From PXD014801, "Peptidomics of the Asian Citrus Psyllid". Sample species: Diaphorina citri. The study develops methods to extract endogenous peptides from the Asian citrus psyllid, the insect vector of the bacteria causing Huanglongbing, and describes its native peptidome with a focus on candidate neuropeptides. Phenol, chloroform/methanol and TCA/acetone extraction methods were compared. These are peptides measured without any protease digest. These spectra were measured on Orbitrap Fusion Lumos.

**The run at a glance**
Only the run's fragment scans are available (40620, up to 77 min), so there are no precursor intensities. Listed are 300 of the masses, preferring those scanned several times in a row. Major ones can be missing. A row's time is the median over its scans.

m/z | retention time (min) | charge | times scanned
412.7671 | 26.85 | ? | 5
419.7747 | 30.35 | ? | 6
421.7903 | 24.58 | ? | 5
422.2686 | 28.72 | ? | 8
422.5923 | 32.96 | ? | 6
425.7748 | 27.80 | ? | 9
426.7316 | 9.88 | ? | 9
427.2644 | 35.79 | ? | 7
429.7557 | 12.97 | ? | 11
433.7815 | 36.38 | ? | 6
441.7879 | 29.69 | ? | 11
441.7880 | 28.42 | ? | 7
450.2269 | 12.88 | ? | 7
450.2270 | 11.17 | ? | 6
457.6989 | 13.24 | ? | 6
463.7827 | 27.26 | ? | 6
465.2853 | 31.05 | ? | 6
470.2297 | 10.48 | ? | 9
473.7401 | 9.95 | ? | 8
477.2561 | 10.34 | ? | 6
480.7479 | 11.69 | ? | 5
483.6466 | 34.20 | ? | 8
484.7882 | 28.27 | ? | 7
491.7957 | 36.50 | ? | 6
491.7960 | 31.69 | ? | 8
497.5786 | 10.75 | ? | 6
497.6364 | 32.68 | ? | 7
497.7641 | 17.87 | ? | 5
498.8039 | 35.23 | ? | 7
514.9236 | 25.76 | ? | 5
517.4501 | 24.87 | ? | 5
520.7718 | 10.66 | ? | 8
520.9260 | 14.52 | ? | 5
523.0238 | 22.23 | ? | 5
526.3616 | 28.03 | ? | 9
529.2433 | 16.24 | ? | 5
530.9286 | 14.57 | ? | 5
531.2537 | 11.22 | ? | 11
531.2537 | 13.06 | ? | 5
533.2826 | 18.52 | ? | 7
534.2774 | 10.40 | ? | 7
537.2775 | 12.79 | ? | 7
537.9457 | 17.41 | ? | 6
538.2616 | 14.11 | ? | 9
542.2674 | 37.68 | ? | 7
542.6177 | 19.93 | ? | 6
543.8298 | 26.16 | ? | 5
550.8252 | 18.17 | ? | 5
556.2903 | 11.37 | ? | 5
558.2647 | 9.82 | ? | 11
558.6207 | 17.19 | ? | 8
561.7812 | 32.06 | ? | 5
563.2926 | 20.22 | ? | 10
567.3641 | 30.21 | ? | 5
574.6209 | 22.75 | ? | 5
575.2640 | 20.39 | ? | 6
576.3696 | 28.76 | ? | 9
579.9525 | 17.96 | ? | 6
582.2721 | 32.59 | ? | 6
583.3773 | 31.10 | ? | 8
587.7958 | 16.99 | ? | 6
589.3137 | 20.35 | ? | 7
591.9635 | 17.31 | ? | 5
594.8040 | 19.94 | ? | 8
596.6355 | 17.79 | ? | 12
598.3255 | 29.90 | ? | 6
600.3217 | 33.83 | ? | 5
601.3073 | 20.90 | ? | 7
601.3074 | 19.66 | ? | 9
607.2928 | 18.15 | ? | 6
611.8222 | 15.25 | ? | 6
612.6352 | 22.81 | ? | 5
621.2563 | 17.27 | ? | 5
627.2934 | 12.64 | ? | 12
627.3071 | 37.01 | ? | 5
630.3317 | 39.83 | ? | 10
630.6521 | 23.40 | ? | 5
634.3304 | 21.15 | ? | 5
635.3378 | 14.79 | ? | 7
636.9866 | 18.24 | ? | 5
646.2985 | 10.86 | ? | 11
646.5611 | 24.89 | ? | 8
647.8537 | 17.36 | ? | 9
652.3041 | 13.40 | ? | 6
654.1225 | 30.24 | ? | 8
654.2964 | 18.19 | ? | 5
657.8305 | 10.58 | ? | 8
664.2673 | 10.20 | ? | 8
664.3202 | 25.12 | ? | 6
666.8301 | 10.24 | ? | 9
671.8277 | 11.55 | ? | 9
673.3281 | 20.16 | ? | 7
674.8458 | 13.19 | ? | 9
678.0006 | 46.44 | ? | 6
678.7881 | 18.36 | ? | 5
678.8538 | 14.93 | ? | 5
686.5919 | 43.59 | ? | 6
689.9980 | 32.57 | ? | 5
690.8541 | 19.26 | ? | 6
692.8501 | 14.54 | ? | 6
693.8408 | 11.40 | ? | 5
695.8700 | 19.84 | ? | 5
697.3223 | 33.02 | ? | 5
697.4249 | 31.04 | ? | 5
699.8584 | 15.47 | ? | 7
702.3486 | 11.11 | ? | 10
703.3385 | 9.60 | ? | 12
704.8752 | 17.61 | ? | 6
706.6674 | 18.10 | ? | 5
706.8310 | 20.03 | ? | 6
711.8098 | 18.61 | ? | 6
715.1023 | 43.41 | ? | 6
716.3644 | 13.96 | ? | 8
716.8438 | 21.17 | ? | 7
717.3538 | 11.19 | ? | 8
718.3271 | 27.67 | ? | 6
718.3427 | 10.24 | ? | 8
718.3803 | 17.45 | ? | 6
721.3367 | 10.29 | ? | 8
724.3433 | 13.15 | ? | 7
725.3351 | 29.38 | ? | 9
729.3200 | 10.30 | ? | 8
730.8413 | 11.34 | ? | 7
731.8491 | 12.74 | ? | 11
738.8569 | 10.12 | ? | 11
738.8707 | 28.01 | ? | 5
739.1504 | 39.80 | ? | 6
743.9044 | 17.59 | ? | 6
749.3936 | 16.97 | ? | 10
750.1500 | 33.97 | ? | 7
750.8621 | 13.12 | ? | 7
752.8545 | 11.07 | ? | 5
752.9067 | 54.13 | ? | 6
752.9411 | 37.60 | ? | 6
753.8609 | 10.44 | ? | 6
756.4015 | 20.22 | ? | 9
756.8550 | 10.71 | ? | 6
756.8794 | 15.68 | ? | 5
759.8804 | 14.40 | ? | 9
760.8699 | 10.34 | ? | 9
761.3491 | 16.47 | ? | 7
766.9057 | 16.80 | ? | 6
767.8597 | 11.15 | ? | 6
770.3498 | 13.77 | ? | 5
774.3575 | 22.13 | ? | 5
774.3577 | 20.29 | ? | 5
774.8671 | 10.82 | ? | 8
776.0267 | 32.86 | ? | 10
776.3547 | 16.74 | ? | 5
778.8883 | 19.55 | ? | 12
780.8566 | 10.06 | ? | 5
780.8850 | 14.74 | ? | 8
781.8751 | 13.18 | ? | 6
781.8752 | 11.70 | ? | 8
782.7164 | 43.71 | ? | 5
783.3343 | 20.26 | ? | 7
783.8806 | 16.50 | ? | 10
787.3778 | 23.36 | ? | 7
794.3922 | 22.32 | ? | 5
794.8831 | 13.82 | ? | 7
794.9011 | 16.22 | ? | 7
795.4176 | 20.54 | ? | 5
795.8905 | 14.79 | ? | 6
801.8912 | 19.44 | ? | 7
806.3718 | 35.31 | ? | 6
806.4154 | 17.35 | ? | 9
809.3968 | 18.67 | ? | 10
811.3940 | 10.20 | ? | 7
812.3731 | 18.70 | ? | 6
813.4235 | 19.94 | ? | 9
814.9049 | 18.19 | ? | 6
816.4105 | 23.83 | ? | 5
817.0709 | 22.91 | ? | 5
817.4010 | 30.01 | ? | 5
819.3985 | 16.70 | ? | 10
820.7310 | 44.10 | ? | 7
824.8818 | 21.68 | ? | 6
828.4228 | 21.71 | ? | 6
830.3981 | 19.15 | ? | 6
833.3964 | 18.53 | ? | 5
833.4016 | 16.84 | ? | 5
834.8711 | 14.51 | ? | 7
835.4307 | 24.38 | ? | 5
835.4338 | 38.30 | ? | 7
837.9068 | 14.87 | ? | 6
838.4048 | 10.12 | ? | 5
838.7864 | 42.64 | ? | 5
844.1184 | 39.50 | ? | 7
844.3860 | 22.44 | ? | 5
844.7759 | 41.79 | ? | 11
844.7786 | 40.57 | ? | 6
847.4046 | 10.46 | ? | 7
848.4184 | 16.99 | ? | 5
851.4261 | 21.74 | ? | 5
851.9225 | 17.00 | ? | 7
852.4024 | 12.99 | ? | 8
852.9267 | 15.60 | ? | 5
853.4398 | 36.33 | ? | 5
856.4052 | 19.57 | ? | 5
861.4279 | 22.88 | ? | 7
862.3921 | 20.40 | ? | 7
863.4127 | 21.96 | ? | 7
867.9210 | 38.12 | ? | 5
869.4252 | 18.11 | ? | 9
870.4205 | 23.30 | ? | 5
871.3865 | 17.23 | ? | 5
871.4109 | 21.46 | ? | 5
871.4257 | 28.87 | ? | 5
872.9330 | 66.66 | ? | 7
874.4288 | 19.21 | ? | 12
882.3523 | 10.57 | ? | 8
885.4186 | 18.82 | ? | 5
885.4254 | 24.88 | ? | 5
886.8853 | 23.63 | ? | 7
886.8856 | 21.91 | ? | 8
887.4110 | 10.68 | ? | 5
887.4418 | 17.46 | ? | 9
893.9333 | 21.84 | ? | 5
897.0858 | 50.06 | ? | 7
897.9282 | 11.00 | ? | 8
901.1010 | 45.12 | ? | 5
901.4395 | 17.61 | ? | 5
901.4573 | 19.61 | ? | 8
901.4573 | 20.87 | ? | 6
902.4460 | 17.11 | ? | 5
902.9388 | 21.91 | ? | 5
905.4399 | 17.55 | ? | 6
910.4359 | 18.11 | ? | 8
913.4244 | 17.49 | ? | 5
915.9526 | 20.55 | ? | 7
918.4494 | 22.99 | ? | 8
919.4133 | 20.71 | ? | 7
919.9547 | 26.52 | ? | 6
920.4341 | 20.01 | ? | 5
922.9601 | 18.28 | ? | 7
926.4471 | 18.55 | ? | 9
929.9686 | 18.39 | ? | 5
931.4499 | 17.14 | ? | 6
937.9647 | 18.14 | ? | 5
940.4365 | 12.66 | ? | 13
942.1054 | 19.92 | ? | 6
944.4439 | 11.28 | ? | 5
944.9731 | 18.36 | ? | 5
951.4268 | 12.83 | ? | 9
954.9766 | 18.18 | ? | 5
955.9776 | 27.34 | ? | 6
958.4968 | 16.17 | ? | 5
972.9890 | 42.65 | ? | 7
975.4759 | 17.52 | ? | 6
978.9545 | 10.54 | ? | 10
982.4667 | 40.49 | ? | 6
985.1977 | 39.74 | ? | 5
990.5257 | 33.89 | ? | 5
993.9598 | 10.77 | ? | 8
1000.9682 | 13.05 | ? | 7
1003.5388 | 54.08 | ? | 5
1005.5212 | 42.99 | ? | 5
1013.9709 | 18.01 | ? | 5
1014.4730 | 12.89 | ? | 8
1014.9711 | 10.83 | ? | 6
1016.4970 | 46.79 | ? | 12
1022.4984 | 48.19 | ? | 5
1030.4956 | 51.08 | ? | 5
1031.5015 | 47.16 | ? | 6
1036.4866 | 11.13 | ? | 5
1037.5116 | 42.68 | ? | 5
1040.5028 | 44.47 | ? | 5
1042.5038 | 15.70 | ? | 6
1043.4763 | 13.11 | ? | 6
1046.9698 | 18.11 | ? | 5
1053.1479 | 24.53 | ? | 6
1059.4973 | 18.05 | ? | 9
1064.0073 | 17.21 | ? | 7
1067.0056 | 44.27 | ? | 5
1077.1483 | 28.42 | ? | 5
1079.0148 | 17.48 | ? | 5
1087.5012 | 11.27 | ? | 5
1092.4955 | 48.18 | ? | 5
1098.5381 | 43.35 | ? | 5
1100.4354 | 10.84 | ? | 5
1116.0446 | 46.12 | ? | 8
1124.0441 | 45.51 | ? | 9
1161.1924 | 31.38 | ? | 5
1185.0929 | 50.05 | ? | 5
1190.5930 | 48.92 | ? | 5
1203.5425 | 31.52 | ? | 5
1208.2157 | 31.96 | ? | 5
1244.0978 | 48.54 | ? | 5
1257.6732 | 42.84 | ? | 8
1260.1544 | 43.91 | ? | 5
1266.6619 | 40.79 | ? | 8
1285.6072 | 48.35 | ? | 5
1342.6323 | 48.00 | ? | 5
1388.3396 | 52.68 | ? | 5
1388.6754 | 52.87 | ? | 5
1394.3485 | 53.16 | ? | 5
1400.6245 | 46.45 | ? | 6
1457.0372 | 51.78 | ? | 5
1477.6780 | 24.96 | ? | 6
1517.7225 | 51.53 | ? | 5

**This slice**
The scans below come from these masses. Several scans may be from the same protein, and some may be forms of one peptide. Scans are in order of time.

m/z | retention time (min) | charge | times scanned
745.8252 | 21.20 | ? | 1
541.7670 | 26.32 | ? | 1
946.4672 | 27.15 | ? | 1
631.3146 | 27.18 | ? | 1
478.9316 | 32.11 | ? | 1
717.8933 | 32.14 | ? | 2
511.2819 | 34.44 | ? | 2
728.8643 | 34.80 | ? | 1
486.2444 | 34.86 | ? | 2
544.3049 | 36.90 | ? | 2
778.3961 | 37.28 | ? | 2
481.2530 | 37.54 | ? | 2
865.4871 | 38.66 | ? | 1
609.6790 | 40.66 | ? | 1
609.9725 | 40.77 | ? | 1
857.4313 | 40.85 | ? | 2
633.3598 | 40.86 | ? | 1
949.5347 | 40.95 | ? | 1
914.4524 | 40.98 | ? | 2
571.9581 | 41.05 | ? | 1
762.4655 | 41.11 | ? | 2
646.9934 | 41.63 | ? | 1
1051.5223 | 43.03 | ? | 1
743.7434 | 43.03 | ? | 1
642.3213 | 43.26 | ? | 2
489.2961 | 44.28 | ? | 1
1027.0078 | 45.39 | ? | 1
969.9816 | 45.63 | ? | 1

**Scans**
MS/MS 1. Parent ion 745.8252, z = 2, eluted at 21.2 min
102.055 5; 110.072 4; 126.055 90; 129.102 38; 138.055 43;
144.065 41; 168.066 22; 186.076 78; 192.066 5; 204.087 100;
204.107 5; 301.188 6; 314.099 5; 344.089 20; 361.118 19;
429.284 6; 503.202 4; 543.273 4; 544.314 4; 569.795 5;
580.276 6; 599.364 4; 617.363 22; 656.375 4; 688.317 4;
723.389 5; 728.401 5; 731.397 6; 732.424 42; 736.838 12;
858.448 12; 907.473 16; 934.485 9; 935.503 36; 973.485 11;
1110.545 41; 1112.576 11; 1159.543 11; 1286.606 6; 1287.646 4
Match: DSEGEDGAWDKGPK, 90%
From: Transcription initiation factor TFIID subunit 1-like (LOC103516000, A0A1S3DE51)
Annotated peaks: 301.188 y3; 429.284 y4; 544.314 y5; 858.448 y8; 973.485 y9; 1159.543 y11; 580.276 y11^2; 688.317 y13^2; 129.102 y1-H2O; 314.099 b3-H2O; 102.055 immonium E

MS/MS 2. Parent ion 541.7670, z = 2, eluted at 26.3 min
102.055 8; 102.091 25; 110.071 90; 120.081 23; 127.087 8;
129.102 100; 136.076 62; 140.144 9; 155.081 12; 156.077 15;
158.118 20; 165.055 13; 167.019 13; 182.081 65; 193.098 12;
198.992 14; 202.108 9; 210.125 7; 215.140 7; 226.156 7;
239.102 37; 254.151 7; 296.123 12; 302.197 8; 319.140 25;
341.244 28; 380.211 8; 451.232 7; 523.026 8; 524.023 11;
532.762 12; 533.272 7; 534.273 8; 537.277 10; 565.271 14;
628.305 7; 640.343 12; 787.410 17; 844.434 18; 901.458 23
Match: GPVKGSGGFGGY, 99%
From: Pro-resilin-like isoform X1 (LOC103510569, A0A1S3D3B7)
Annotated peaks: 182.081 y1; 239.102 y2; 296.123 y3; 155.081 b2; 254.151 b3; 640.343 b8; 787.410 b9; 844.434 b10; 901.458 b11; 451.232 b11^2; 127.087 a2; 226.156 a3; 532.762 precursor-H2O^2; 319.140 int(GGFG); 120.081 immonium F; 136.076 immonium Y

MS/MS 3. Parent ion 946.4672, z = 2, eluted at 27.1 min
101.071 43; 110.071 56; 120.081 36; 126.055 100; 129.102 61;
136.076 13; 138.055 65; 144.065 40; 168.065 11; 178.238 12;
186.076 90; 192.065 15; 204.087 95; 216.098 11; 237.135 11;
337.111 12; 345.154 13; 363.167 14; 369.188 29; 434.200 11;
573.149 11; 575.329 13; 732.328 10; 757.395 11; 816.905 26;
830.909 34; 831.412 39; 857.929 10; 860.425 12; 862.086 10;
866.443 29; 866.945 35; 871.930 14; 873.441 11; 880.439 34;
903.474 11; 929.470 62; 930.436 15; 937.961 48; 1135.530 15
Match: FSQAQDNIKKFSEHVN, 90%
From: Uncharacterized protein LOC108252078 (LOC108252078, A0A1S4E8J2)
Annotated peaks: 369.188 y3; 732.328 y6; 860.425 y7; 363.167 b3; 434.200 b4; 830.909 b14^2; 880.439 b15^2; 345.154 b3-H2O; 871.930 b15-NH3^2; 937.961 precursor-NH3^2; 101.071 immonium Q; 110.071 immonium H; 120.081 immonium F; 831.412 b14^2 M+1

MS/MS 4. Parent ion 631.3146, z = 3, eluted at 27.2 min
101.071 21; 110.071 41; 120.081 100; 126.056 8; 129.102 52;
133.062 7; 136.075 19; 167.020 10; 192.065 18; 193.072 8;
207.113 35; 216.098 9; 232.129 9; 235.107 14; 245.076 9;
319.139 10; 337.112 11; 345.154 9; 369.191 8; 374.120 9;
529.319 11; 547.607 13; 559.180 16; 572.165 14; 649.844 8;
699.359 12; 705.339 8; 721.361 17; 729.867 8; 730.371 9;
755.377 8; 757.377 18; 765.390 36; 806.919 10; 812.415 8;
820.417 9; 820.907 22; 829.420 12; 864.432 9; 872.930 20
Match: FSQAQDNIKKFSEHVN, 90%
From: Uncharacterized protein LOC108252078 (LOC108252078, A0A1S4E8J2)
Annotated peaks: 133.062 y1; 232.129 y2; 369.191 y3; 729.867 y12^2; 765.390 y13^2; 829.420 y14^2; 872.930 y15^2; 235.107 b2; 721.361 y12-NH3^2; 820.417 y14-H2O^2; 820.907 y14-NH3^2; 864.432 y15-NH3^2; 345.154 b3-H2O; 207.113 a2; 216.098 int(SQ); 101.071 immonium Q; 110.071 immonium H; 120.081 immonium F; 730.371 y12^2 M+1

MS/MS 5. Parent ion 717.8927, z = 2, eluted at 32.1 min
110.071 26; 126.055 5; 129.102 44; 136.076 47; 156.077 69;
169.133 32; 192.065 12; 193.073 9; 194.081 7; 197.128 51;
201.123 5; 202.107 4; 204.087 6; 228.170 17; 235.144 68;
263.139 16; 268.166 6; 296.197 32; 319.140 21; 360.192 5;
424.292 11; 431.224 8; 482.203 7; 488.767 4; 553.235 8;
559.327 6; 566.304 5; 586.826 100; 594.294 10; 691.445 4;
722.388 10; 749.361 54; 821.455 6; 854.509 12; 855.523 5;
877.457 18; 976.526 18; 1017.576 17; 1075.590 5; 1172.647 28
Match: YVPVVKPVAYYH, 99%
From: Extensin-1-like (LOC103511705, A0A1S3D574)
Annotated peaks: 156.077 y1; 319.140 y2; 482.203 y3; 553.235 y4; 749.361 y6; 877.457 y7; 976.526 y8; 488.767 y8^2; 1075.590 y9; 1172.647 y10; 586.826 y10^2; 263.139 b2; 360.192 b3; 235.144 a2; 169.133 int(VP-CO); 197.128 int(VP); 228.170 int(VK); 268.166 int(PVA); 296.197 int(VPV); 424.292 int(PVVK); 594.294 int(PVAYY); 110.071 immonium H; 136.076 immonium Y

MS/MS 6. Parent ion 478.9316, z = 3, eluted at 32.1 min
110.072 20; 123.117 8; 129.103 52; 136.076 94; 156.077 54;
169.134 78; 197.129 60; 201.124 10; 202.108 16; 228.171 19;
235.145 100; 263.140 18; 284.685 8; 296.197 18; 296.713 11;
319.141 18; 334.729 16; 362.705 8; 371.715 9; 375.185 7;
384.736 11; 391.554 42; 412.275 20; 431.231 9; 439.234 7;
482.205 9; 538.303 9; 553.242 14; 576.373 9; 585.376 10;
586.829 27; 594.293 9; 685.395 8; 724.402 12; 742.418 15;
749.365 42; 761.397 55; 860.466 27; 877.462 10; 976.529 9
Same neutral mass as scan 5, in a different charge state and at about the same time. Shared peaks include that scan's y1, y2, y3, y4, y6, y7, y8 and y10^2.
Match: YVPVVKPVAYYH, 99%
From: Extensin-1-like (LOC103511705, A0A1S3D574)
Annotated peaks: 156.077 y1; 319.141 y2; 482.205 y3; 553.242 y4; 749.365 y6; 375.185 y6^2; 877.462 y7; 439.234 y7^2; 976.529 y8; 538.303 y9^2; 586.829 y10^2; 391.554 y10^3; 263.140 b2; 235.145 a2; 169.134 int(VP-CO); 197.129 int(VP); 228.171 int(VK); 296.197 int(VPV); 431.231 int(PVAY); 594.293 int(PVAYY); 110.072 immonium H; 136.076 immonium Y

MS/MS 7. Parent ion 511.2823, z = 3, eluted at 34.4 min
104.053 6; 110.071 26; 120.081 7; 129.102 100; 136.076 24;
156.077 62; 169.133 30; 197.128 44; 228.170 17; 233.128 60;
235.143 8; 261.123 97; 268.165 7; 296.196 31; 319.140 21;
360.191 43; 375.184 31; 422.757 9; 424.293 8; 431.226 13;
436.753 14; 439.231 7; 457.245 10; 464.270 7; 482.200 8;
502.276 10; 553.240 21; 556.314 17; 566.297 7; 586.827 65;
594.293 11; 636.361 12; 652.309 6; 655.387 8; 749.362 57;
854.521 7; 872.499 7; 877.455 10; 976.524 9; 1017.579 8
Compared with scan 6, the neutral mass is about 97.05 Da heavier. Shared peaks include that scan's y3, y4, y6, y6^2, y7, y7^2, y8 and y10^2. Moved by the same mass: scan 6's b2 to 360.191 (b3 here).
Match: PYVPVVKPVAYYH, 99%
From: Extensin-1-like (LOC103511705, A0A1S3D574)
Annotated peaks: 156.077 y1; 319.140 y2; 482.200 y3; 553.240 y4; 652.309 y5; 749.362 y6; 375.184 y6^2; 877.455 y7; 439.231 y7^2; 976.524 y8; 586.827 y10^2; 636.361 y11^2; 261.123 b2; 360.191 b3; 457.245 b4; 556.314 b5; 655.387 b6; 233.128 a2; 169.133 int(VP-CO); 197.128 int(VP); 228.170 int(VK); 268.165 int(PVA); 296.196 int(VPV); 424.293 int(PVVK); 431.226 int(PVAY); 594.293 int(PVAYY); 110.071 immonium H; 136.076 immonium Y

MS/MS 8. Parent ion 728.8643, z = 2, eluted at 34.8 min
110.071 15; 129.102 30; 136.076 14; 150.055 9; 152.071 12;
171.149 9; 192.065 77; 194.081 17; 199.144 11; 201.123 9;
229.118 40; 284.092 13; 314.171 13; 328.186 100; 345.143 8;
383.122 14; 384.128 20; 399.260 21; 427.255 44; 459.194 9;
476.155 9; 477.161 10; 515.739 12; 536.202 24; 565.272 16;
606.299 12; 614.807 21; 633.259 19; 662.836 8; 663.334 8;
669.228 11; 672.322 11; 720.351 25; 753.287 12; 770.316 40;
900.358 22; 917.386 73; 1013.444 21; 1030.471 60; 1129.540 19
Match: LDVVIFHRDDNN, 99%
From: Allergen Cr-PI (LOC103514781, A0A1S4EI64)
Annotated peaks: 477.161 y4; 633.259 y5; 770.316 y6; 917.386 y7; 459.194 y7^2; 1030.471 y8; 515.739 y8^2; 1129.540 y9; 565.272 y9^2; 614.807 y10^2; 672.322 y11^2; 229.118 b2; 328.186 b3; 427.255 b4; 662.836 b11^2; 753.287 y6-NH3; 900.358 y7-NH3; 1013.444 y8-NH3; 606.299 y10-NH3^2; 201.123 a2; 399.260 a4; 720.351 precursor-NH3^2; 171.149 int(VV-CO); 199.144 int(VV); 314.171 int(DVV); 110.071 immonium H; 663.334 b11^2 M+1

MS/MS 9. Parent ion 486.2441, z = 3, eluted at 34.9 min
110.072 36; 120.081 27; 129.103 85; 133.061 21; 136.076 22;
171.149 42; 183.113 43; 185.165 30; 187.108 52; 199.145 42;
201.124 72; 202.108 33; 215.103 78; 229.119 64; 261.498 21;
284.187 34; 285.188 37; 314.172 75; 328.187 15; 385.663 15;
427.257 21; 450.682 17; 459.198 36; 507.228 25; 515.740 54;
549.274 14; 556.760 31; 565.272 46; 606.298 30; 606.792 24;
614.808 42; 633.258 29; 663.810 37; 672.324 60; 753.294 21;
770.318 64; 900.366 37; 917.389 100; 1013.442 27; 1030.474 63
The same neutral mass as scan 8, in a different charge state and at about the same time. Shared peaks include that scan's y6, y7, y7^2, y8, y8^2, y9^2, y10^2 and y11^2.
Match: LDVVIFHRDDNN, 99%
From: Allergen Cr-PI (LOC103514781, A0A1S4EI64)
Annotated peaks: 133.061 y1; 633.258 y5; 770.318 y6; 385.663 y6^2; 917.389 y7; 459.198 y7^2; 1030.474 y8; 515.740 y8^2; 565.272 y9^2; 614.808 y10^2; 672.324 y11^2; 229.119 b2; 328.187 b3; 427.257 b4; 753.294 y6-NH3; 900.366 y7-NH3; 450.682 y7-NH3^2; 1013.442 y8-NH3; 507.228 y8-NH3^2; 556.760 y9-NH3^2; 606.298 y10-NH3^2; 663.810 y11-NH3^2; 201.124 a2; 171.149 int(VV-CO); 187.108 int(DV-CO); 199.145 int(VV); 215.103 int(DV); 314.172 int(DVV); 110.072 immonium H; 120.081 immonium F

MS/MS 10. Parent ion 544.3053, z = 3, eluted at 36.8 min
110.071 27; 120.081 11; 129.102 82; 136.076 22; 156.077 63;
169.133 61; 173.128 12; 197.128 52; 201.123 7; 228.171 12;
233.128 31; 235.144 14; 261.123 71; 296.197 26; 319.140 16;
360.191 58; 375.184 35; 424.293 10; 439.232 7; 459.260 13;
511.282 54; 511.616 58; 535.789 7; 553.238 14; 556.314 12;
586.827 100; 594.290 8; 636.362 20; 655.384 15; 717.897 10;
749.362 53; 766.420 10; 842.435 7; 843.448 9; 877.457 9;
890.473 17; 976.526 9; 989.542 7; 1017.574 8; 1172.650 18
Compared with scan 7, the neutral mass is about 99.07 Da heavier. Shared peaks include scan 7's y4, y6, y6^2, y7, y7^2, y8, y10^2 and y11^2. Moved by the same mass: scan 7's b2 to 360.191 (b3 here), b3 to 459.260 (b4 here), b4 to 556.314 (b5 here), b5 to 655.384 (b6 here).
Match: VPYVPVVKPVAYYH, 99%
From: Extensin-1-like (LOC103511705, A0A1S3D574)
Annotated peaks: 156.077 y1; 319.140 y2; 553.238 y4; 749.362 y6; 375.184 y6^2; 877.457 y7; 439.232 y7^2; 976.526 y8; 1172.650 y10; 586.827 y10^2; 636.362 y11^2; 717.897 y12^2; 766.420 y13^2; 511.282 y13^3; 197.128 b2; 360.191 b3; 459.260 b4; 556.314 b5; 655.384 b6; 169.133 a2; 228.171 int(VK); 233.128 int(PY-CO); 261.123 int(PY); 296.197 int(VPV); 424.293 int(PVVK); 594.290 int(PVAYY); 110.071 immonium H; 136.076 immonium Y; 511.616 y13^3 M+1

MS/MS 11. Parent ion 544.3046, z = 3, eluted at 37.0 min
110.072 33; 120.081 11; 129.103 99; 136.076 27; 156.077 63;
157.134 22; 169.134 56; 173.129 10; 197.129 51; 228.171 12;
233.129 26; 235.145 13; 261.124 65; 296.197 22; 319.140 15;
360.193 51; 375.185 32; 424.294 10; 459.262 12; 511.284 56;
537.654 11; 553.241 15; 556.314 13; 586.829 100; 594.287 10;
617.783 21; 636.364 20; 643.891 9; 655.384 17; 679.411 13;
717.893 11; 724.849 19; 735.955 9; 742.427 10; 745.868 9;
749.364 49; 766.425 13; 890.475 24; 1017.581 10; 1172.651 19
Same precursor as scan 10 and at about the same time. The peaks in common include that scan's y6, y6^2, y10, y10^2, y11^2, y12^2, y13^2 and y13^3.
Match: VPYVPVVKPVAYYH, 99%
From: Extensin-1-like (LOC103511705, A0A1S3D574)
Annotated peaks: 156.077 y1; 319.140 y2; 553.241 y4; 749.364 y6; 375.185 y6^2; 1172.651 y10; 586.829 y10^2; 636.364 y11^2; 717.893 y12^2; 766.425 y13^2; 511.284 y13^3; 197.129 b2; 360.193 b3; 459.262 b4; 556.314 b5; 655.384 b6; 169.134 a2; 228.171 int(VK); 233.129 int(PY-CO); 261.124 int(PY); 296.197 int(VPV); 424.294 int(PVVK); 110.072 immonium H; 136.076 immonium Y

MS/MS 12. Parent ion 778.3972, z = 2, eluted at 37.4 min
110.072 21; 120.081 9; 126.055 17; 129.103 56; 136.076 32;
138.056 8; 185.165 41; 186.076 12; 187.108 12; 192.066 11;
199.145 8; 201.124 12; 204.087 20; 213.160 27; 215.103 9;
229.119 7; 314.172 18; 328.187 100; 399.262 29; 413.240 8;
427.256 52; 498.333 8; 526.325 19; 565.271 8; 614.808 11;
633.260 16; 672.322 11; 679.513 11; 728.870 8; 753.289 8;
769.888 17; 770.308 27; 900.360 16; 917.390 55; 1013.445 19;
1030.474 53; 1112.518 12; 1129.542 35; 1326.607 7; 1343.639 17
Compared with scan 8, this peptide measures about 99.07 Da heavier. Shared peaks include scan 8's y5, y7, y8, y9, y9^2, y10^2 and y11^2. Shifted by that mass: that scan's b2 to 328.187 (b3 here), b3 to 427.256 (b4 here), b4 to 526.325 (b5 here).
Match: VLDVVIFHRDDNN, 99%
From: Allergen Cr-PI (LOC103514781, A0A1S4EI64)
Annotated peaks: 633.260 y5; 917.390 y7; 1030.474 y8; 1129.542 y9; 565.271 y9^2; 614.808 y10^2; 1343.639 y11; 672.322 y11^2; 728.870 y12^2; 213.160 b2; 328.187 b3; 427.256 b4; 526.325 b5; 753.289 y6-NH3; 900.360 y7-NH3; 1013.445 y8-NH3; 1112.518 y9-NH3; 1326.607 y11-NH3; 185.165 a2; 399.262 a4; 498.333 a5; 769.888 precursor-NH3^2; 187.108 int(DV-CO); 199.145 int(VV); 201.124 int(LD-CO); 215.103 int(DV); 229.119 int(LD); 314.172 int(DVV); 110.072 immonium H; 120.081 immonium F

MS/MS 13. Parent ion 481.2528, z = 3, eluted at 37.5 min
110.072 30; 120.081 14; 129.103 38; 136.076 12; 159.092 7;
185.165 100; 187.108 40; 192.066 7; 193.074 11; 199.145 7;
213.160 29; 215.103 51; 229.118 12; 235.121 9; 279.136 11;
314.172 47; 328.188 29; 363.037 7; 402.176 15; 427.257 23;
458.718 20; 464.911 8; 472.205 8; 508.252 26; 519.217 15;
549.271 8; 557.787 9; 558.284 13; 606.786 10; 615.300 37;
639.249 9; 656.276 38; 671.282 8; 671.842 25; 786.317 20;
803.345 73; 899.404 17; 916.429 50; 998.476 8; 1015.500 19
Against scan 12, the neutral mass is about 114.04 Da lighter. Recurring here: scan 12's b2, b3 and b4. Shifted by that mass, divided by the ion's charge: that scan's y5 to 519.217 (y4 here), y7 to 803.345 (y6 here), y8 to 916.429 (y7 here), y9 to 1015.500 (y8 here), y9^2 to 508.252 (y8^2 here).
Match: VLDVVIFHRDDN, 99%
From: Allergen Cr-PI (LOC103514781, A0A1S4EI64)
Annotated peaks: 519.217 y4; 656.276 y5; 803.345 y6; 402.176 y6^2; 916.429 y7; 458.718 y7^2; 1015.500 y8; 508.252 y8^2; 557.787 y9^2; 615.300 y10^2; 671.842 y11^2; 213.160 b2; 328.188 b3; 427.257 b4; 639.249 y5-NH3; 786.317 y6-NH3; 899.404 y7-NH3; 998.476 y8-NH3; 549.271 y9-NH3^2; 606.786 y10-NH3^2; 185.165 a2; 187.108 int(DV-CO); 199.145 int(VV); 215.103 int(DV); 229.118 int(LD); 314.172 int(DVV); 110.072 immonium H; 120.081 immonium F; 558.284 y9^2 M+1

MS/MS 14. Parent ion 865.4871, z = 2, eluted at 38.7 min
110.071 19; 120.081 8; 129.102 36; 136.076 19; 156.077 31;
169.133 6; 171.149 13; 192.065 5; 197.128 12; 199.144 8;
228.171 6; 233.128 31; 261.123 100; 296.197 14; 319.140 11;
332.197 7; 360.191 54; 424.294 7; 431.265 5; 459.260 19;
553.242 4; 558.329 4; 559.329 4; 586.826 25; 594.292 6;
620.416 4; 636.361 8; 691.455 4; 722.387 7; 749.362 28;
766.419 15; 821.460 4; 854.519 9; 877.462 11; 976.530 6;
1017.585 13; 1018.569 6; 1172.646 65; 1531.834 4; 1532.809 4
Compared with scan 10, the neutral mass is about 99.07 Da heavier. Recurring here: scan 10's y4, y6, y7, y8, y10, y10^2, y11^2 and y13^2. Shifted by that mass: that scan's b2 to 296.197 (b3 here), b3 to 459.260 (b4 here), b4 to 558.329 (b5 here).
Match: VVPYVPVVKPVAYYH, 99%
From: Extensin-1-like (LOC103511705, A0A1S3D574)
Annotated peaks: 156.077 y1; 319.140 y2; 553.242 y4; 749.362 y6; 877.462 y7; 976.530 y8; 1172.646 y10; 586.826 y10^2; 636.361 y11^2; 1531.834 y13; 766.419 y13^2; 199.144 b2; 296.197 b3; 459.260 b4; 558.329 b5; 171.149 a2; 431.265 a4; 169.133 int(VP-CO); 197.128 int(VP); 228.171 int(VK); 233.128 int(PY-CO); 261.123 int(PY); 360.191 int(VPY); 424.294 int(PVVK); 594.292 int(PVAYY); 620.416 int(PVVKPV); 110.071 immonium H; 136.076 immonium Y

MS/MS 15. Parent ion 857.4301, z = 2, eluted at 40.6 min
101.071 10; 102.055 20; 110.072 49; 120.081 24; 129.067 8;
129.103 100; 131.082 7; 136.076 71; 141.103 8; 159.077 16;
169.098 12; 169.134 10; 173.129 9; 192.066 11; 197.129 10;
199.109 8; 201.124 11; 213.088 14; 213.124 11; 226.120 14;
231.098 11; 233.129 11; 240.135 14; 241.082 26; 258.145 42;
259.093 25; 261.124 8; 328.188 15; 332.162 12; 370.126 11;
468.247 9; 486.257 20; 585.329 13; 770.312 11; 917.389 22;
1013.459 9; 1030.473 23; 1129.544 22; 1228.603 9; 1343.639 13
Compared with scan 12, the neutral mass is about 158.07 Da heavier. Shared peaks include that scan's y7, y8, y9 and y11. Moved by the same mass: scan 12's b3 to 486.257 (b5 here), b4 to 585.329 (b6 here).
Match: SAVLDVVIFHRDDNN, 99%
From: Allergen Cr-PI (LOC103514781, A0A1S4EI64)
Annotated peaks: 770.312 y6; 917.389 y7; 1030.473 y8; 1129.544 y9; 1228.603 y10; 1343.639 y11; 159.077 b2; 258.145 b3; 486.257 b5; 585.329 b6; 240.135 b3-H2O; 468.247 b5-H2O; 131.082 a2; 328.188 int(VLD); 110.072 immonium H; 120.081 immonium F

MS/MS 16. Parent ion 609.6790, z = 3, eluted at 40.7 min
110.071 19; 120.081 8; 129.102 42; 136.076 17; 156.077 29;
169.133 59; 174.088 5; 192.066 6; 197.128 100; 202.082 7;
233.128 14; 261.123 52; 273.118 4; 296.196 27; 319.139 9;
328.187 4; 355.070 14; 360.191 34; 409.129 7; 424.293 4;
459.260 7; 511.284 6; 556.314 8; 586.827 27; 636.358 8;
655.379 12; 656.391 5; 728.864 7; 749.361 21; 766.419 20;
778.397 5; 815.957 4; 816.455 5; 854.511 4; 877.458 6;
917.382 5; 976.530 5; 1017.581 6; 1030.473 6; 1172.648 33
Compared with scan 14, this peptide measures about 97.06 Da heavier. The peaks in common include scan 14's y2, y6, y7, y8, y10, y10^2, y11^2 and y13^2. Moved by the same mass: that scan's b2 to 296.196 (b3 here), b4 to 556.314 (b5 here), b5 to 655.379 (b6 here).
Match: PVVPYVPVVKPVAYYH, 99%
From: Extensin-1-like (LOC103511705, A0A1S3D574)
Annotated peaks: 156.077 y1; 319.139 y2; 749.361 y6; 877.458 y7; 976.530 y8; 1172.648 y10; 586.827 y10^2; 636.358 y11^2; 766.419 y13^2; 511.284 y13^3; 815.957 y14^2; 197.128 b2; 296.196 b3; 556.314 b5; 655.379 b6; 169.133 a2; 233.128 int(PY-CO); 261.123 int(PY); 360.191 int(VPY); 424.293 int(PVVK); 459.260 int(VVPY); 110.071 immonium H; 136.076 immonium Y; 816.455 y14^2 M+1

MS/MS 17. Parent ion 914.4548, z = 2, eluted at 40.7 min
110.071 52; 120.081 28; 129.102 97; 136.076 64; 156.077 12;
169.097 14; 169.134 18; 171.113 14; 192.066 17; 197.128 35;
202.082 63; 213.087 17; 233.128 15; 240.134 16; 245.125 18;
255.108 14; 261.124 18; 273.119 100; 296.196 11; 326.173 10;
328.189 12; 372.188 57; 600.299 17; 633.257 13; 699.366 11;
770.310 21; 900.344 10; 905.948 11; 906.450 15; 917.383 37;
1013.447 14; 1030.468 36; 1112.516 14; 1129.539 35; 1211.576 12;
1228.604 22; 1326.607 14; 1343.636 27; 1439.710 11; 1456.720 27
Compared with scan 15, this peptide measures about 114.05 Da heavier. The peaks in common include that scan's y6, y7, y8, y9, y10 and y11. Shifted by that mass: scan 15's b2 to 273.119 (b3 here), b3 to 372.188 (b4 here), b5 to 600.299 (b6 here), b6 to 699.366 (b7 here).
Match: NSAVLDVVIFHRDDNN, 99%
From: Allergen Cr-PI (LOC103514781, A0A1S4EI64)
Annotated peaks: 633.257 y5; 770.310 y6; 917.383 y7; 1030.468 y8; 1129.539 y9; 1228.604 y10; 1343.636 y11; 1456.720 y12; 202.082 b2; 273.119 b3; 372.188 b4; 600.299 b6; 699.366 b7; 1013.447 y8-NH3; 1112.516 y9-NH3; 1211.576 y10-NH3; 1326.607 y11-NH3; 255.108 b3-H2O; 245.125 a3; 171.113 int(AV); 328.189 int(VLD); 110.071 immonium H; 120.081 immonium F

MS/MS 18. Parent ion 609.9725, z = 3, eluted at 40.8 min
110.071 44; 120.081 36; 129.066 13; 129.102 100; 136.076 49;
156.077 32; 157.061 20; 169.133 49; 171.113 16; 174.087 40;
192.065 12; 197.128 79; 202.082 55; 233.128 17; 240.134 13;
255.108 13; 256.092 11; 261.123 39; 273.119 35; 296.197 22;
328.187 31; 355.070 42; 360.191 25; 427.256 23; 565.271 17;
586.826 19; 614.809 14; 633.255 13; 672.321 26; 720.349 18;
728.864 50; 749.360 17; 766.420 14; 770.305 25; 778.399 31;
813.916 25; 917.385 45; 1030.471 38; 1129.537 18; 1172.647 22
Same neutral mass as scan 17, in a different charge state and at about the same time. Shared peaks include that scan's b2, b3, y5, y7, y8 and y9.
Match: NSAVLDVVIFHRDDNN, 99%
From: Allergen Cr-PI (LOC103514781, A0A1S4EI64)
Annotated peaks: 633.255 y5; 917.385 y7; 1030.471 y8; 1129.537 y9; 565.271 y9^2; 614.809 y10^2; 672.321 y11^2; 728.864 y12^2; 778.399 y13^2; 813.916 y14^2; 202.082 b2; 273.119 b3; 720.349 y12-NH3^2; 255.108 b3-H2O; 256.092 b3-NH3; 174.087 a2; 171.113 int(AV); 328.187 int(VLD); 427.256 int(VLDV); 110.071 immonium H; 120.081 immonium F

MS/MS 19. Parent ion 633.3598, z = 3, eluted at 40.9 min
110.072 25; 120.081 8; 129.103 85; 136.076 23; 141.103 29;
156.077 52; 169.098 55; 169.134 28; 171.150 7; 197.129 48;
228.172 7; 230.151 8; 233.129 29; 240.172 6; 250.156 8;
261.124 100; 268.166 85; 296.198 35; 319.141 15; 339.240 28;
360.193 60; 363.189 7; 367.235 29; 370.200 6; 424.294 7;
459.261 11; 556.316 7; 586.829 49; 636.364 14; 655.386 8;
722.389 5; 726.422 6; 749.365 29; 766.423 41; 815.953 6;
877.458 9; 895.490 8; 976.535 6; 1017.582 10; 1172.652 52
Against scan 16, this peptide measures about 71.04 Da heavier. The peaks in common include scan 16's y6, y7, y8, y10, y10^2, y11^2, y13^2 and y14^2. Moved by the same mass: scan 16's b2 to 268.166 (b3 here), b3 to 367.235 (b4 here), b6 to 726.422 (b7 here).
Match: APVVPYVPVVKPVAYYH, 99%
From: Extensin-1-like (LOC103511705, A0A1S3D574)
Annotated peaks: 156.077 y1; 319.141 y2; 749.365 y6; 877.458 y7; 976.535 y8; 1172.652 y10; 586.829 y10^2; 636.364 y11^2; 766.423 y13^2; 815.953 y14^2; 169.098 b2; 268.166 b3; 367.235 b4; 726.422 b7; 250.156 b3-H2O; 141.103 a2; 240.172 a3; 339.240 a4; 169.134 int(PV-CO); 197.129 int(PV); 228.172 int(VK); 233.129 int(PY-CO); 261.124 int(PY); 296.198 int(PVV); 360.193 int(VPY); 424.294 int(PVVK); 459.261 int(VVPY); 556.316 int(PVVPY); 655.386 int(PVVPYV); 110.072 immonium H; 136.076 immonium Y

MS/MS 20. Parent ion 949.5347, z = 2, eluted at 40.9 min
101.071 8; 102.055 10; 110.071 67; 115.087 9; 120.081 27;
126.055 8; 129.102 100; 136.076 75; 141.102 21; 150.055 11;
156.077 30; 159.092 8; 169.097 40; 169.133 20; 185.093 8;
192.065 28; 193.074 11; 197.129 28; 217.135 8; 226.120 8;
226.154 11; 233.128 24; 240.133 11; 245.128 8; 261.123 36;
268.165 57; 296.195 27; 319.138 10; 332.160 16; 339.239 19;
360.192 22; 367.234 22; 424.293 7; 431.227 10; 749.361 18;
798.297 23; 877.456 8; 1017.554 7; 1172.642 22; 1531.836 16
The same neutral mass as scan 19, in a different charge state and at about the same time. Recurring here: that scan's b2, b3, b4, y1, y2, y6, y7 and y10.
Match: APVVPYVPVVKPVAYYH, 99%
From: Extensin-1-like (LOC103511705, A0A1S3D574)
Annotated peaks: 156.077 y1; 319.138 y2; 749.361 y6; 877.456 y7; 1172.642 y10; 1531.836 y13; 169.097 b2; 268.165 b3; 367.234 b4; 141.102 a2; 339.239 a4; 169.133 int(PV-CO); 197.129 int(PV); 226.154 int(KP); 233.128 int(PY-CO); 261.123 int(PY); 296.195 int(PVV); 360.192 int(VPY); 424.293 int(PVVK); 431.227 int(PVAY); 110.071 immonium H; 136.076 immonium Y

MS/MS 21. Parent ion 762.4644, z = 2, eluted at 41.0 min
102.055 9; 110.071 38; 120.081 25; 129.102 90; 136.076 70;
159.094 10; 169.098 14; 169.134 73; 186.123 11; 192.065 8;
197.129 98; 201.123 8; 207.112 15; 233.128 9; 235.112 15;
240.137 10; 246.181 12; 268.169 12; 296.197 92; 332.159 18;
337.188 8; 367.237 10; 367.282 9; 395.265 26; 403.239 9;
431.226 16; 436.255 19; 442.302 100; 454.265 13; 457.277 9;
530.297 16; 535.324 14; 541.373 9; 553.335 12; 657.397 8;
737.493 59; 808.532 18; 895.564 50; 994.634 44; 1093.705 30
Match: YAPVVVSAPVVPVVK, 99%
From: Extensin-1-like (LOC103511705, A0A1S3D574)
Annotated peaks: 246.181 y2; 442.302 y4; 541.373 y5; 737.493 y7; 808.532 y8; 895.564 y9; 994.634 y10; 1093.705 y11; 235.112 b2; 332.159 b3; 431.226 b4; 530.297 b5; 129.102 y1-H2O; 207.112 a2; 169.098 int(AP); 169.134 int(PV-CO); 197.129 int(PV); 296.197 int(PVV); 367.237 int(APVV); 395.265 int(PVVV); 553.335 int(PVVVSA); 136.076 immonium Y

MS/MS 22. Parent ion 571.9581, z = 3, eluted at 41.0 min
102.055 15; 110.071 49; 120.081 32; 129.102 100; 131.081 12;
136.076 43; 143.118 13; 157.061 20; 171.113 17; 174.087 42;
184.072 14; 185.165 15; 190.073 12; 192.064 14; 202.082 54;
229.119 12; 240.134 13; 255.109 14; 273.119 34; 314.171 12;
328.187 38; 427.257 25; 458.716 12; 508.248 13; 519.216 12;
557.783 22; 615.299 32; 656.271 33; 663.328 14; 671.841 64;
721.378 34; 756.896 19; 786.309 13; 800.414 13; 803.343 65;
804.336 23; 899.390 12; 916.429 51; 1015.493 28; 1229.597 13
Against scan 17, the neutral mass is about 114.04 Da lighter. Recurring here: scan 17's b2 and b3. Moved by the same mass: scan 17's y5 to 519.216 (y4 here), y6 to 656.271 (y5 here), y7 to 803.343 (y6 here), y8 to 916.429 (y7 here), y9 to 1015.493 (y8 here).
Match: NSAVLDVVIFHRDDN, 99%
From: Allergen Cr-PI (LOC103514781, A0A1S4EI64)
Annotated peaks: 519.216 y4; 656.271 y5; 803.343 y6; 916.429 y7; 458.716 y7^2; 1015.493 y8; 508.248 y8^2; 557.783 y9^2; 1229.597 y10; 615.299 y10^2; 671.841 y11^2; 721.378 y12^2; 756.896 y13^2; 800.414 y14^2; 202.082 b2; 273.119 b3; 786.309 y6-NH3; 899.390 y7-NH3; 663.328 y11-NH3^2; 184.072 b2-H2O; 255.109 b3-H2O; 174.087 a2; 143.118 int(AV-CO); 171.113 int(AV); 229.119 int(LD); 314.171 int(DVV); 328.187 int(VLD); 427.257 int(VLDV); 110.071 immonium H; 120.081 immonium F

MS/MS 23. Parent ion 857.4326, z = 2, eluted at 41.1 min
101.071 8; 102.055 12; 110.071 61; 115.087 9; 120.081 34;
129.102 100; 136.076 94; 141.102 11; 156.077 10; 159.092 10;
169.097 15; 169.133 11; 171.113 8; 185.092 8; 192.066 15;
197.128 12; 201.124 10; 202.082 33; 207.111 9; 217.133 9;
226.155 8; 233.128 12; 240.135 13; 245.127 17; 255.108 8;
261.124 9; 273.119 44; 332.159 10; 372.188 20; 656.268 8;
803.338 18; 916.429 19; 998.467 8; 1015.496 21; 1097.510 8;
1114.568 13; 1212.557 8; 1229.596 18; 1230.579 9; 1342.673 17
The same neutral mass as scan 22, in a different charge state and at about the same time. Shared peaks include that scan's b2, b3, y5, y6, y7, y8 and y10.
Match: NSAVLDVVIFHRDDN, 99%
From: Allergen Cr-PI (LOC103514781, A0A1S4EI64)
Annotated peaks: 656.268 y5; 803.338 y6; 916.429 y7; 1015.496 y8; 1114.568 y9; 1229.596 y10; 1342.673 y11; 202.082 b2; 273.119 b3; 372.188 b4; 998.467 y8-NH3; 1212.557 y10-NH3; 255.108 b3-H2O; 245.127 a3; 171.113 int(AV); 110.071 immonium H; 120.081 immonium F

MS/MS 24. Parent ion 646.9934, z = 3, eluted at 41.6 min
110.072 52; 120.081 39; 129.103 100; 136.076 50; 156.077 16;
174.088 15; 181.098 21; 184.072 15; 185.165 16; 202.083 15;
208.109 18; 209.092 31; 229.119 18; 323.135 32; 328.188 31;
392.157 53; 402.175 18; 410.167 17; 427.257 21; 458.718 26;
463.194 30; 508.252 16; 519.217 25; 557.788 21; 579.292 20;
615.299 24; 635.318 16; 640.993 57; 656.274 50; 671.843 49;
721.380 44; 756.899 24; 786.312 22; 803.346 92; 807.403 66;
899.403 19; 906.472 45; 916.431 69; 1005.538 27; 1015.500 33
Compared with scan 22, this peptide measures about 225.11 Da heavier. Shared peaks include scan 22's y7^2, y8, y8^2, y9^2, y10^2, y11^2, y12^2 and y13^2.
Match: QPNSAVLDVVIFHRDDN, 99%
From: Allergen Cr-PI (LOC103514781, A0A1S4EI64)
Annotated peaks: 519.217 y4; 656.274 y5; 803.346 y6; 402.175 y6^2; 916.431 y7; 458.718 y7^2; 1015.500 y8; 508.252 y8^2; 557.788 y9^2; 615.299 y10^2; 671.843 y11^2; 721.380 y12^2; 756.899 y13^2; 786.312 y6-NH3; 899.403 y7-NH3; 208.109 b2-H2O; 209.092 b2-NH3; 323.135 b3-NH3; 410.167 b4-NH3; 579.292 b6-H2O; 807.403 b8-H2O; 906.472 b9-H2O; 1005.538 b10-H2O; 640.993 precursor-H2O^3; 174.088 int(NS-CO); 184.072 int(NS-H2O); 202.083 int(NS); 229.119 int(LD); 328.188 int(VLD); 427.257 int(VLDV); 110.072 immonium H; 120.081 immonium F

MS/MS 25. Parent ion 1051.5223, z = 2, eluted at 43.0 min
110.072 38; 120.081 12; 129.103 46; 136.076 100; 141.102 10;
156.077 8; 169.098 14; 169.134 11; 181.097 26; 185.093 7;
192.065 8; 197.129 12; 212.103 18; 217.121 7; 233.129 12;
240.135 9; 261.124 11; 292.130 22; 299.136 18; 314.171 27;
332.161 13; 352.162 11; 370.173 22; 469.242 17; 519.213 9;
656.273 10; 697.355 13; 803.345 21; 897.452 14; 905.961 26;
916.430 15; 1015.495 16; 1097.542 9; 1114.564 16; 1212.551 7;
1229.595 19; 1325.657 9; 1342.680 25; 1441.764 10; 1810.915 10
Relative to scan 24, this peptide measures about 163.07 Da heavier. The peaks in common include scan 24's y4, y5, y6, y7 and y8.
Match: YQPNSAVLDVVIFHRDDN, 99%
From: Allergen Cr-PI (LOC103514781, A0A1S4EI64)
Annotated peaks: 519.213 y4; 656.273 y5; 803.345 y6; 916.430 y7; 1015.495 y8; 1114.564 y9; 1229.595 y10; 1342.680 y11; 1810.915 y16; 905.961 y16^2; 292.130 b2; 1097.542 y9-NH3; 1325.657 y11-NH3; 897.452 y16-NH3^2; 212.103 int(PN); 299.136 int(PNS); 314.171 int(DVV); 370.173 int(PNSA); 469.242 int(PNSAV); 110.072 immonium H; 120.081 immonium F; 136.076 immonium Y

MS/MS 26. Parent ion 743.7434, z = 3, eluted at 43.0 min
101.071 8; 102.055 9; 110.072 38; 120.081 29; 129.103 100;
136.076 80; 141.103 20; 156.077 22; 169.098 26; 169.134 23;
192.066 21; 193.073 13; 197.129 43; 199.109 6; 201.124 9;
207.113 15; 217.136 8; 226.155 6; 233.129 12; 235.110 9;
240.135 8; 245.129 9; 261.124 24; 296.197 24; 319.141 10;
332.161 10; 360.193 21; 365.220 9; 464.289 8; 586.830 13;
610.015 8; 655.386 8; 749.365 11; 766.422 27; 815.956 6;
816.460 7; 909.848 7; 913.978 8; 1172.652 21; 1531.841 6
Relative to scan 19, the neutral mass is about 331.15 Da heavier. Recurring here: scan 19's y1, y2, y6, y10, y10^2, y13^2 and y14^2.
Match: YAPAPVVPYVPVVKPVAYYH, 90%
From: Extensin-1-like (LOC103511705, A0A1S3D574)
Annotated peaks: 156.077 y1; 319.141 y2; 749.365 y6; 1172.652 y10; 586.830 y10^2; 1531.841 y13; 766.422 y13^2; 815.956 y14^2; 235.110 b2; 332.161 b3; 207.113 a2; 240.135 int(APA); 296.197 int(PVV); 360.193 int(VPY); 365.220 int(PAPV); 464.289 int(PAPVV); 655.386 int(PVVPYV); 110.072 immonium H; 136.076 immonium Y; 816.460 y14^2 M+1

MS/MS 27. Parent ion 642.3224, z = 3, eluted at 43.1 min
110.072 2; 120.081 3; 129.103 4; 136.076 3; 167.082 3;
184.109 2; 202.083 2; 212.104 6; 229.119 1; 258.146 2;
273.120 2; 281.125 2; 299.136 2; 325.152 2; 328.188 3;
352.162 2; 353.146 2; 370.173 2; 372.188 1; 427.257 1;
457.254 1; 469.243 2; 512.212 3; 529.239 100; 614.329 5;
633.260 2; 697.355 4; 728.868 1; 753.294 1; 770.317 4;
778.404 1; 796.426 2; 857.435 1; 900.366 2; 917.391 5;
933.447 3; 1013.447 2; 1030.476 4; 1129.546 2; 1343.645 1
Compared with scan 18, this peptide measures about 97.05 Da heavier. The peaks in common include scan 18's y5, y7, y8, y9, y12^2 and y13^2. Shifted by that mass: scan 18's b2 to 299.136 (b3 here), b3 to 370.173 (b4 here).
Match: PNSAVLDVVIFHRDDNN, 99%
From: Allergen Cr-PI (LOC103514781, A0A1S4EI64)
Annotated peaks: 633.260 y5; 770.317 y6; 917.391 y7; 1030.476 y8; 1129.546 y9; 1343.645 y11; 728.868 y12^2; 778.404 y13^2; 857.435 y15^2; 212.104 b2; 299.136 b3; 370.173 b4; 469.243 b5; 697.355 b7; 796.426 b8; 753.294 y6-NH3; 900.366 y7-NH3; 1013.447 y8-NH3; 281.125 b3-H2O; 352.162 b4-H2O; 353.146 b4-NH3; 184.109 a2; 258.146 int(SAV); 273.120 int(NSA); 328.188 int(VLD); 372.188 int(NSAV); 427.257 int(VLDV); 110.072 immonium H; 120.081 immonium F

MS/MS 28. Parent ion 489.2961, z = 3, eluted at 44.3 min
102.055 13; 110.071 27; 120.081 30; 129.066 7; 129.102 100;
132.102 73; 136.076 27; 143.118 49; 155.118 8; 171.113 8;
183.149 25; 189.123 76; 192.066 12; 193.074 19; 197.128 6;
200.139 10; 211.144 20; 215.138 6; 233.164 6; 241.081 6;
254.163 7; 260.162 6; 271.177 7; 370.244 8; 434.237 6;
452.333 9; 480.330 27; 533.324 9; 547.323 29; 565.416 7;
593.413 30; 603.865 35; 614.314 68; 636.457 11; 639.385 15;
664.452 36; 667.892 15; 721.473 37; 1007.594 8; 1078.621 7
Match: KAAVEDPRIILAGL, 99%
From: Dihydrolipoyllysine-residue succinyltransferase component of 2-oxoglutarate dehydrogenase complex, mitochondrial (LOC103514126, A0A3Q0J7P1)
Annotated peaks: 132.102 y1; 189.123 y2; 260.162 y3; 200.139 b2; 271.177 b3; 370.244 b4; 614.314 b6; 434.237 b8^2; 547.323 b10^2; 603.865 b11^2; 639.385 b12^2; 667.892 b13^2; 171.113 y2-H2O; 1078.621 y10-H2O; 480.330 int(PRII); 593.413 int(PRIIL); 664.452 int(PRIILA); 102.055 immonium E

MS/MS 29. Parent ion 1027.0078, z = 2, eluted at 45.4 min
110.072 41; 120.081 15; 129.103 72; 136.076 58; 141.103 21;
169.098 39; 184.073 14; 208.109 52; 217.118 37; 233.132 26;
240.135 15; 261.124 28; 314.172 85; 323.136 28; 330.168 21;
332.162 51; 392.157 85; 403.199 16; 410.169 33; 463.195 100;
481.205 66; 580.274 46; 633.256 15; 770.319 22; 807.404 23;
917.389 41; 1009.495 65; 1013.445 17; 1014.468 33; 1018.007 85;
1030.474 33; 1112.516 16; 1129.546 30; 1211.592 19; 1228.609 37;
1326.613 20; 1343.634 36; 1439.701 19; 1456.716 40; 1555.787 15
Compared with scan 24, the neutral mass is about 114.04 Da heavier. Moved by the same mass: scan 24's y4 to 633.256 (y5 here), y5 to 770.319 (y6 here), y6 to 917.389 (y7 here), y7 to 1030.474 (y8 here), y8 to 1129.546 (y9 here).
Match: QPNSAVLDVVIFHRDDNN, 99%
From: Allergen Cr-PI (LOC103514781, A0A1S4EI64)
Annotated peaks: 633.256 y5; 770.319 y6; 917.389 y7; 1030.474 y8; 1129.546 y9; 1228.609 y10; 1343.634 y11; 1456.716 y12; 1555.787 y13; 1013.445 y8-NH3; 1112.516 y9-NH3; 1211.592 y10-NH3; 1326.613 y11-NH3; 1439.701 y12-NH3; 208.109 b2-H2O; 323.136 b3-NH3; 410.169 b4-NH3; 481.205 b5-NH3; 580.274 b6-NH3; 807.404 b8-H2O; 1018.007 precursor-H2O^2; 314.172 int(DVV); 110.072 immonium H; 120.081 immonium F

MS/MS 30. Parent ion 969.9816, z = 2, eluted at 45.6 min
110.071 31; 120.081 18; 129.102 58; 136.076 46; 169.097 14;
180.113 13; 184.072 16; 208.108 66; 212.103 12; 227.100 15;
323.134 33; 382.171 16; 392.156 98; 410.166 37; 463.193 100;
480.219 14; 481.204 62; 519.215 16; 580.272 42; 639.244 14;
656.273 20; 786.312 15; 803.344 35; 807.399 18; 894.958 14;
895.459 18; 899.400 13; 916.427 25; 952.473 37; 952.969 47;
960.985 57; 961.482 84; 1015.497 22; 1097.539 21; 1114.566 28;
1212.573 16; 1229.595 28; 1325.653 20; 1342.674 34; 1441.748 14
Same neutral mass as scan 24, in a different charge state, but 4 min later. Recurring here: scan 24's y4, y5, y6, y7 and y8.
Match: QPNSAVLDVVIFHRDDN, 90%
From: Allergen Cr-PI (LOC103514781, A0A1S4EI64)
Annotated peaks: 519.215 y4; 656.273 y5; 803.344 y6; 916.427 y7; 1015.497 y8; 1114.566 y9; 1229.595 y10; 1342.674 y11; 1441.748 y12; 639.244 y5-NH3; 786.312 y6-NH3; 899.400 y7-NH3; 1097.539 y9-NH3; 1212.573 y10-NH3; 1325.653 y11-NH3; 208.108 b2-H2O; 323.134 b3-NH3; 410.166 b4-NH3; 480.219 b5-H2O; 481.204 b5-NH3; 580.272 b6-NH3; 807.399 b8-H2O; 894.958 b16-H2O^2; 895.459 b16-NH3^2; 960.985 precursor-H2O^2; 961.482 precursor-NH3^2; 212.103 int(PN); 110.071 immonium H; 120.081 immonium F

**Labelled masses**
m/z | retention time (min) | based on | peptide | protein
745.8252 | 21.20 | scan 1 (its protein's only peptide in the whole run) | DSEGEDGAWDKGPK | Transcription initiation factor TFIID subunit 1-like (A0A1S3DE51) (rests on one peptide)
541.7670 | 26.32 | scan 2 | GPVKGSGGFGGY | Pro-resilin-like isoform X1 (A0A1S3D3B7)
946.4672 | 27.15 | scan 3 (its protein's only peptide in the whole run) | FSQAQDNIKKFSEHVN | Uncharacterized protein LOC108252078 (A0A1S4E8J2) (rests on one peptide)
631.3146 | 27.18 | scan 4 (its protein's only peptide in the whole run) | FSQAQDNIKKFSEHVN | Uncharacterized protein LOC108252078 (A0A1S4E8J2) (rests on one peptide)
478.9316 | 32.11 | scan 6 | YVPVVKPVAYYH | Extensin-1-like (A0A1S3D574)
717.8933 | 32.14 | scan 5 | YVPVVKPVAYYH | Extensin-1-like (A0A1S3D574)
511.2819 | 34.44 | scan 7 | PYVPVVKPVAYYH | Extensin-1-like (A0A1S3D574)
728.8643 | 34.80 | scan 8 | LDVVIFHRDDNN | Allergen Cr-PI (A0A1S4EI64)
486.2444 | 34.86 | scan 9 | LDVVIFHRDDNN | Allergen Cr-PI (A0A1S4EI64)
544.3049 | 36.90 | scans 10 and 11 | VPYVPVVKPVAYYH | Extensin-1-like (A0A1S3D574)
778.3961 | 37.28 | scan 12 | VLDVVIFHRDDNN | Allergen Cr-PI (A0A1S4EI64)
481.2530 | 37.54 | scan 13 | VLDVVIFHRDDN | Allergen Cr-PI (A0A1S4EI64)
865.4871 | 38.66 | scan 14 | VVPYVPVVKPVAYYH | Extensin-1-like (A0A1S3D574)
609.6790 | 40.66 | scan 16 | PVVPYVPVVKPVAYYH | Extensin-1-like (A0A1S3D574)
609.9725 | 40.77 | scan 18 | NSAVLDVVIFHRDDNN | Allergen Cr-PI (A0A1S4EI64)
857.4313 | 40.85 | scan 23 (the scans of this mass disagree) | NSAVLDVVIFHRDDN | Allergen Cr-PI (A0A1S4EI64)
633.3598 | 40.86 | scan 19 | APVVPYVPVVKPVAYYH | Extensin-1-like (A0A1S3D574)
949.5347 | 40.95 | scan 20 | APVVPYVPVVKPVAYYH | Extensin-1-like (A0A1S3D574)
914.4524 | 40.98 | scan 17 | NSAVLDVVIFHRDDNN | Allergen Cr-PI (A0A1S4EI64)
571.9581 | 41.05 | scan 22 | NSAVLDVVIFHRDDN | Allergen Cr-PI (A0A1S4EI64)
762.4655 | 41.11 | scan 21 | YAPVVVSAPVVPVVK | Extensin-1-like (A0A1S3D574)
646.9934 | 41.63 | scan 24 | QPNSAVLDVVIFHRDDN | Allergen Cr-PI (A0A1S4EI64)
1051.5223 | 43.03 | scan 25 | YQPNSAVLDVVIFHRDDN | Allergen Cr-PI (A0A1S4EI64)
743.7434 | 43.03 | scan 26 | YAPAPVVPYVPVVKPVAYYH | Extensin-1-like (A0A1S3D574)
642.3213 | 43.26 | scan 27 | PNSAVLDVVIFHRDDNN | Allergen Cr-PI (A0A1S4EI64)
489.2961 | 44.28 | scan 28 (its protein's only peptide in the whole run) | KAAVEDPRIILAGL | Dihydrolipoyllysine-residue succinyltransferase component of 2-oxoglutarate dehydrogenase complex, mitochondrial (A0A3Q0J7P1) (rests on one peptide)
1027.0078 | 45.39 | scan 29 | QPNSAVLDVVIFHRDDNN | Allergen Cr-PI (A0A1S4EI64)
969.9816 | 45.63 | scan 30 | QPNSAVLDVVIFHRDDN | Allergen Cr-PI (A0A1S4EI64)

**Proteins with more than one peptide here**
- Scans 5, 6, 7, 10, 11, 14, 16, 19, 20, 21 and 26: 8 peptides of Extensin-1-like (LOC103511705, A0A1S3D574). These scans cover residues 19-33 and 109-128 of its 128 residues.
- Scans 8, 9, 12, 13, 15, 17, 18, 22, 23, 24, 25, 27, 29 and 30: 10 peptides of Allergen Cr-PI (LOC103514781, A0A1S4EI64). These scans cover residues 996-1014 of its 1078 residues.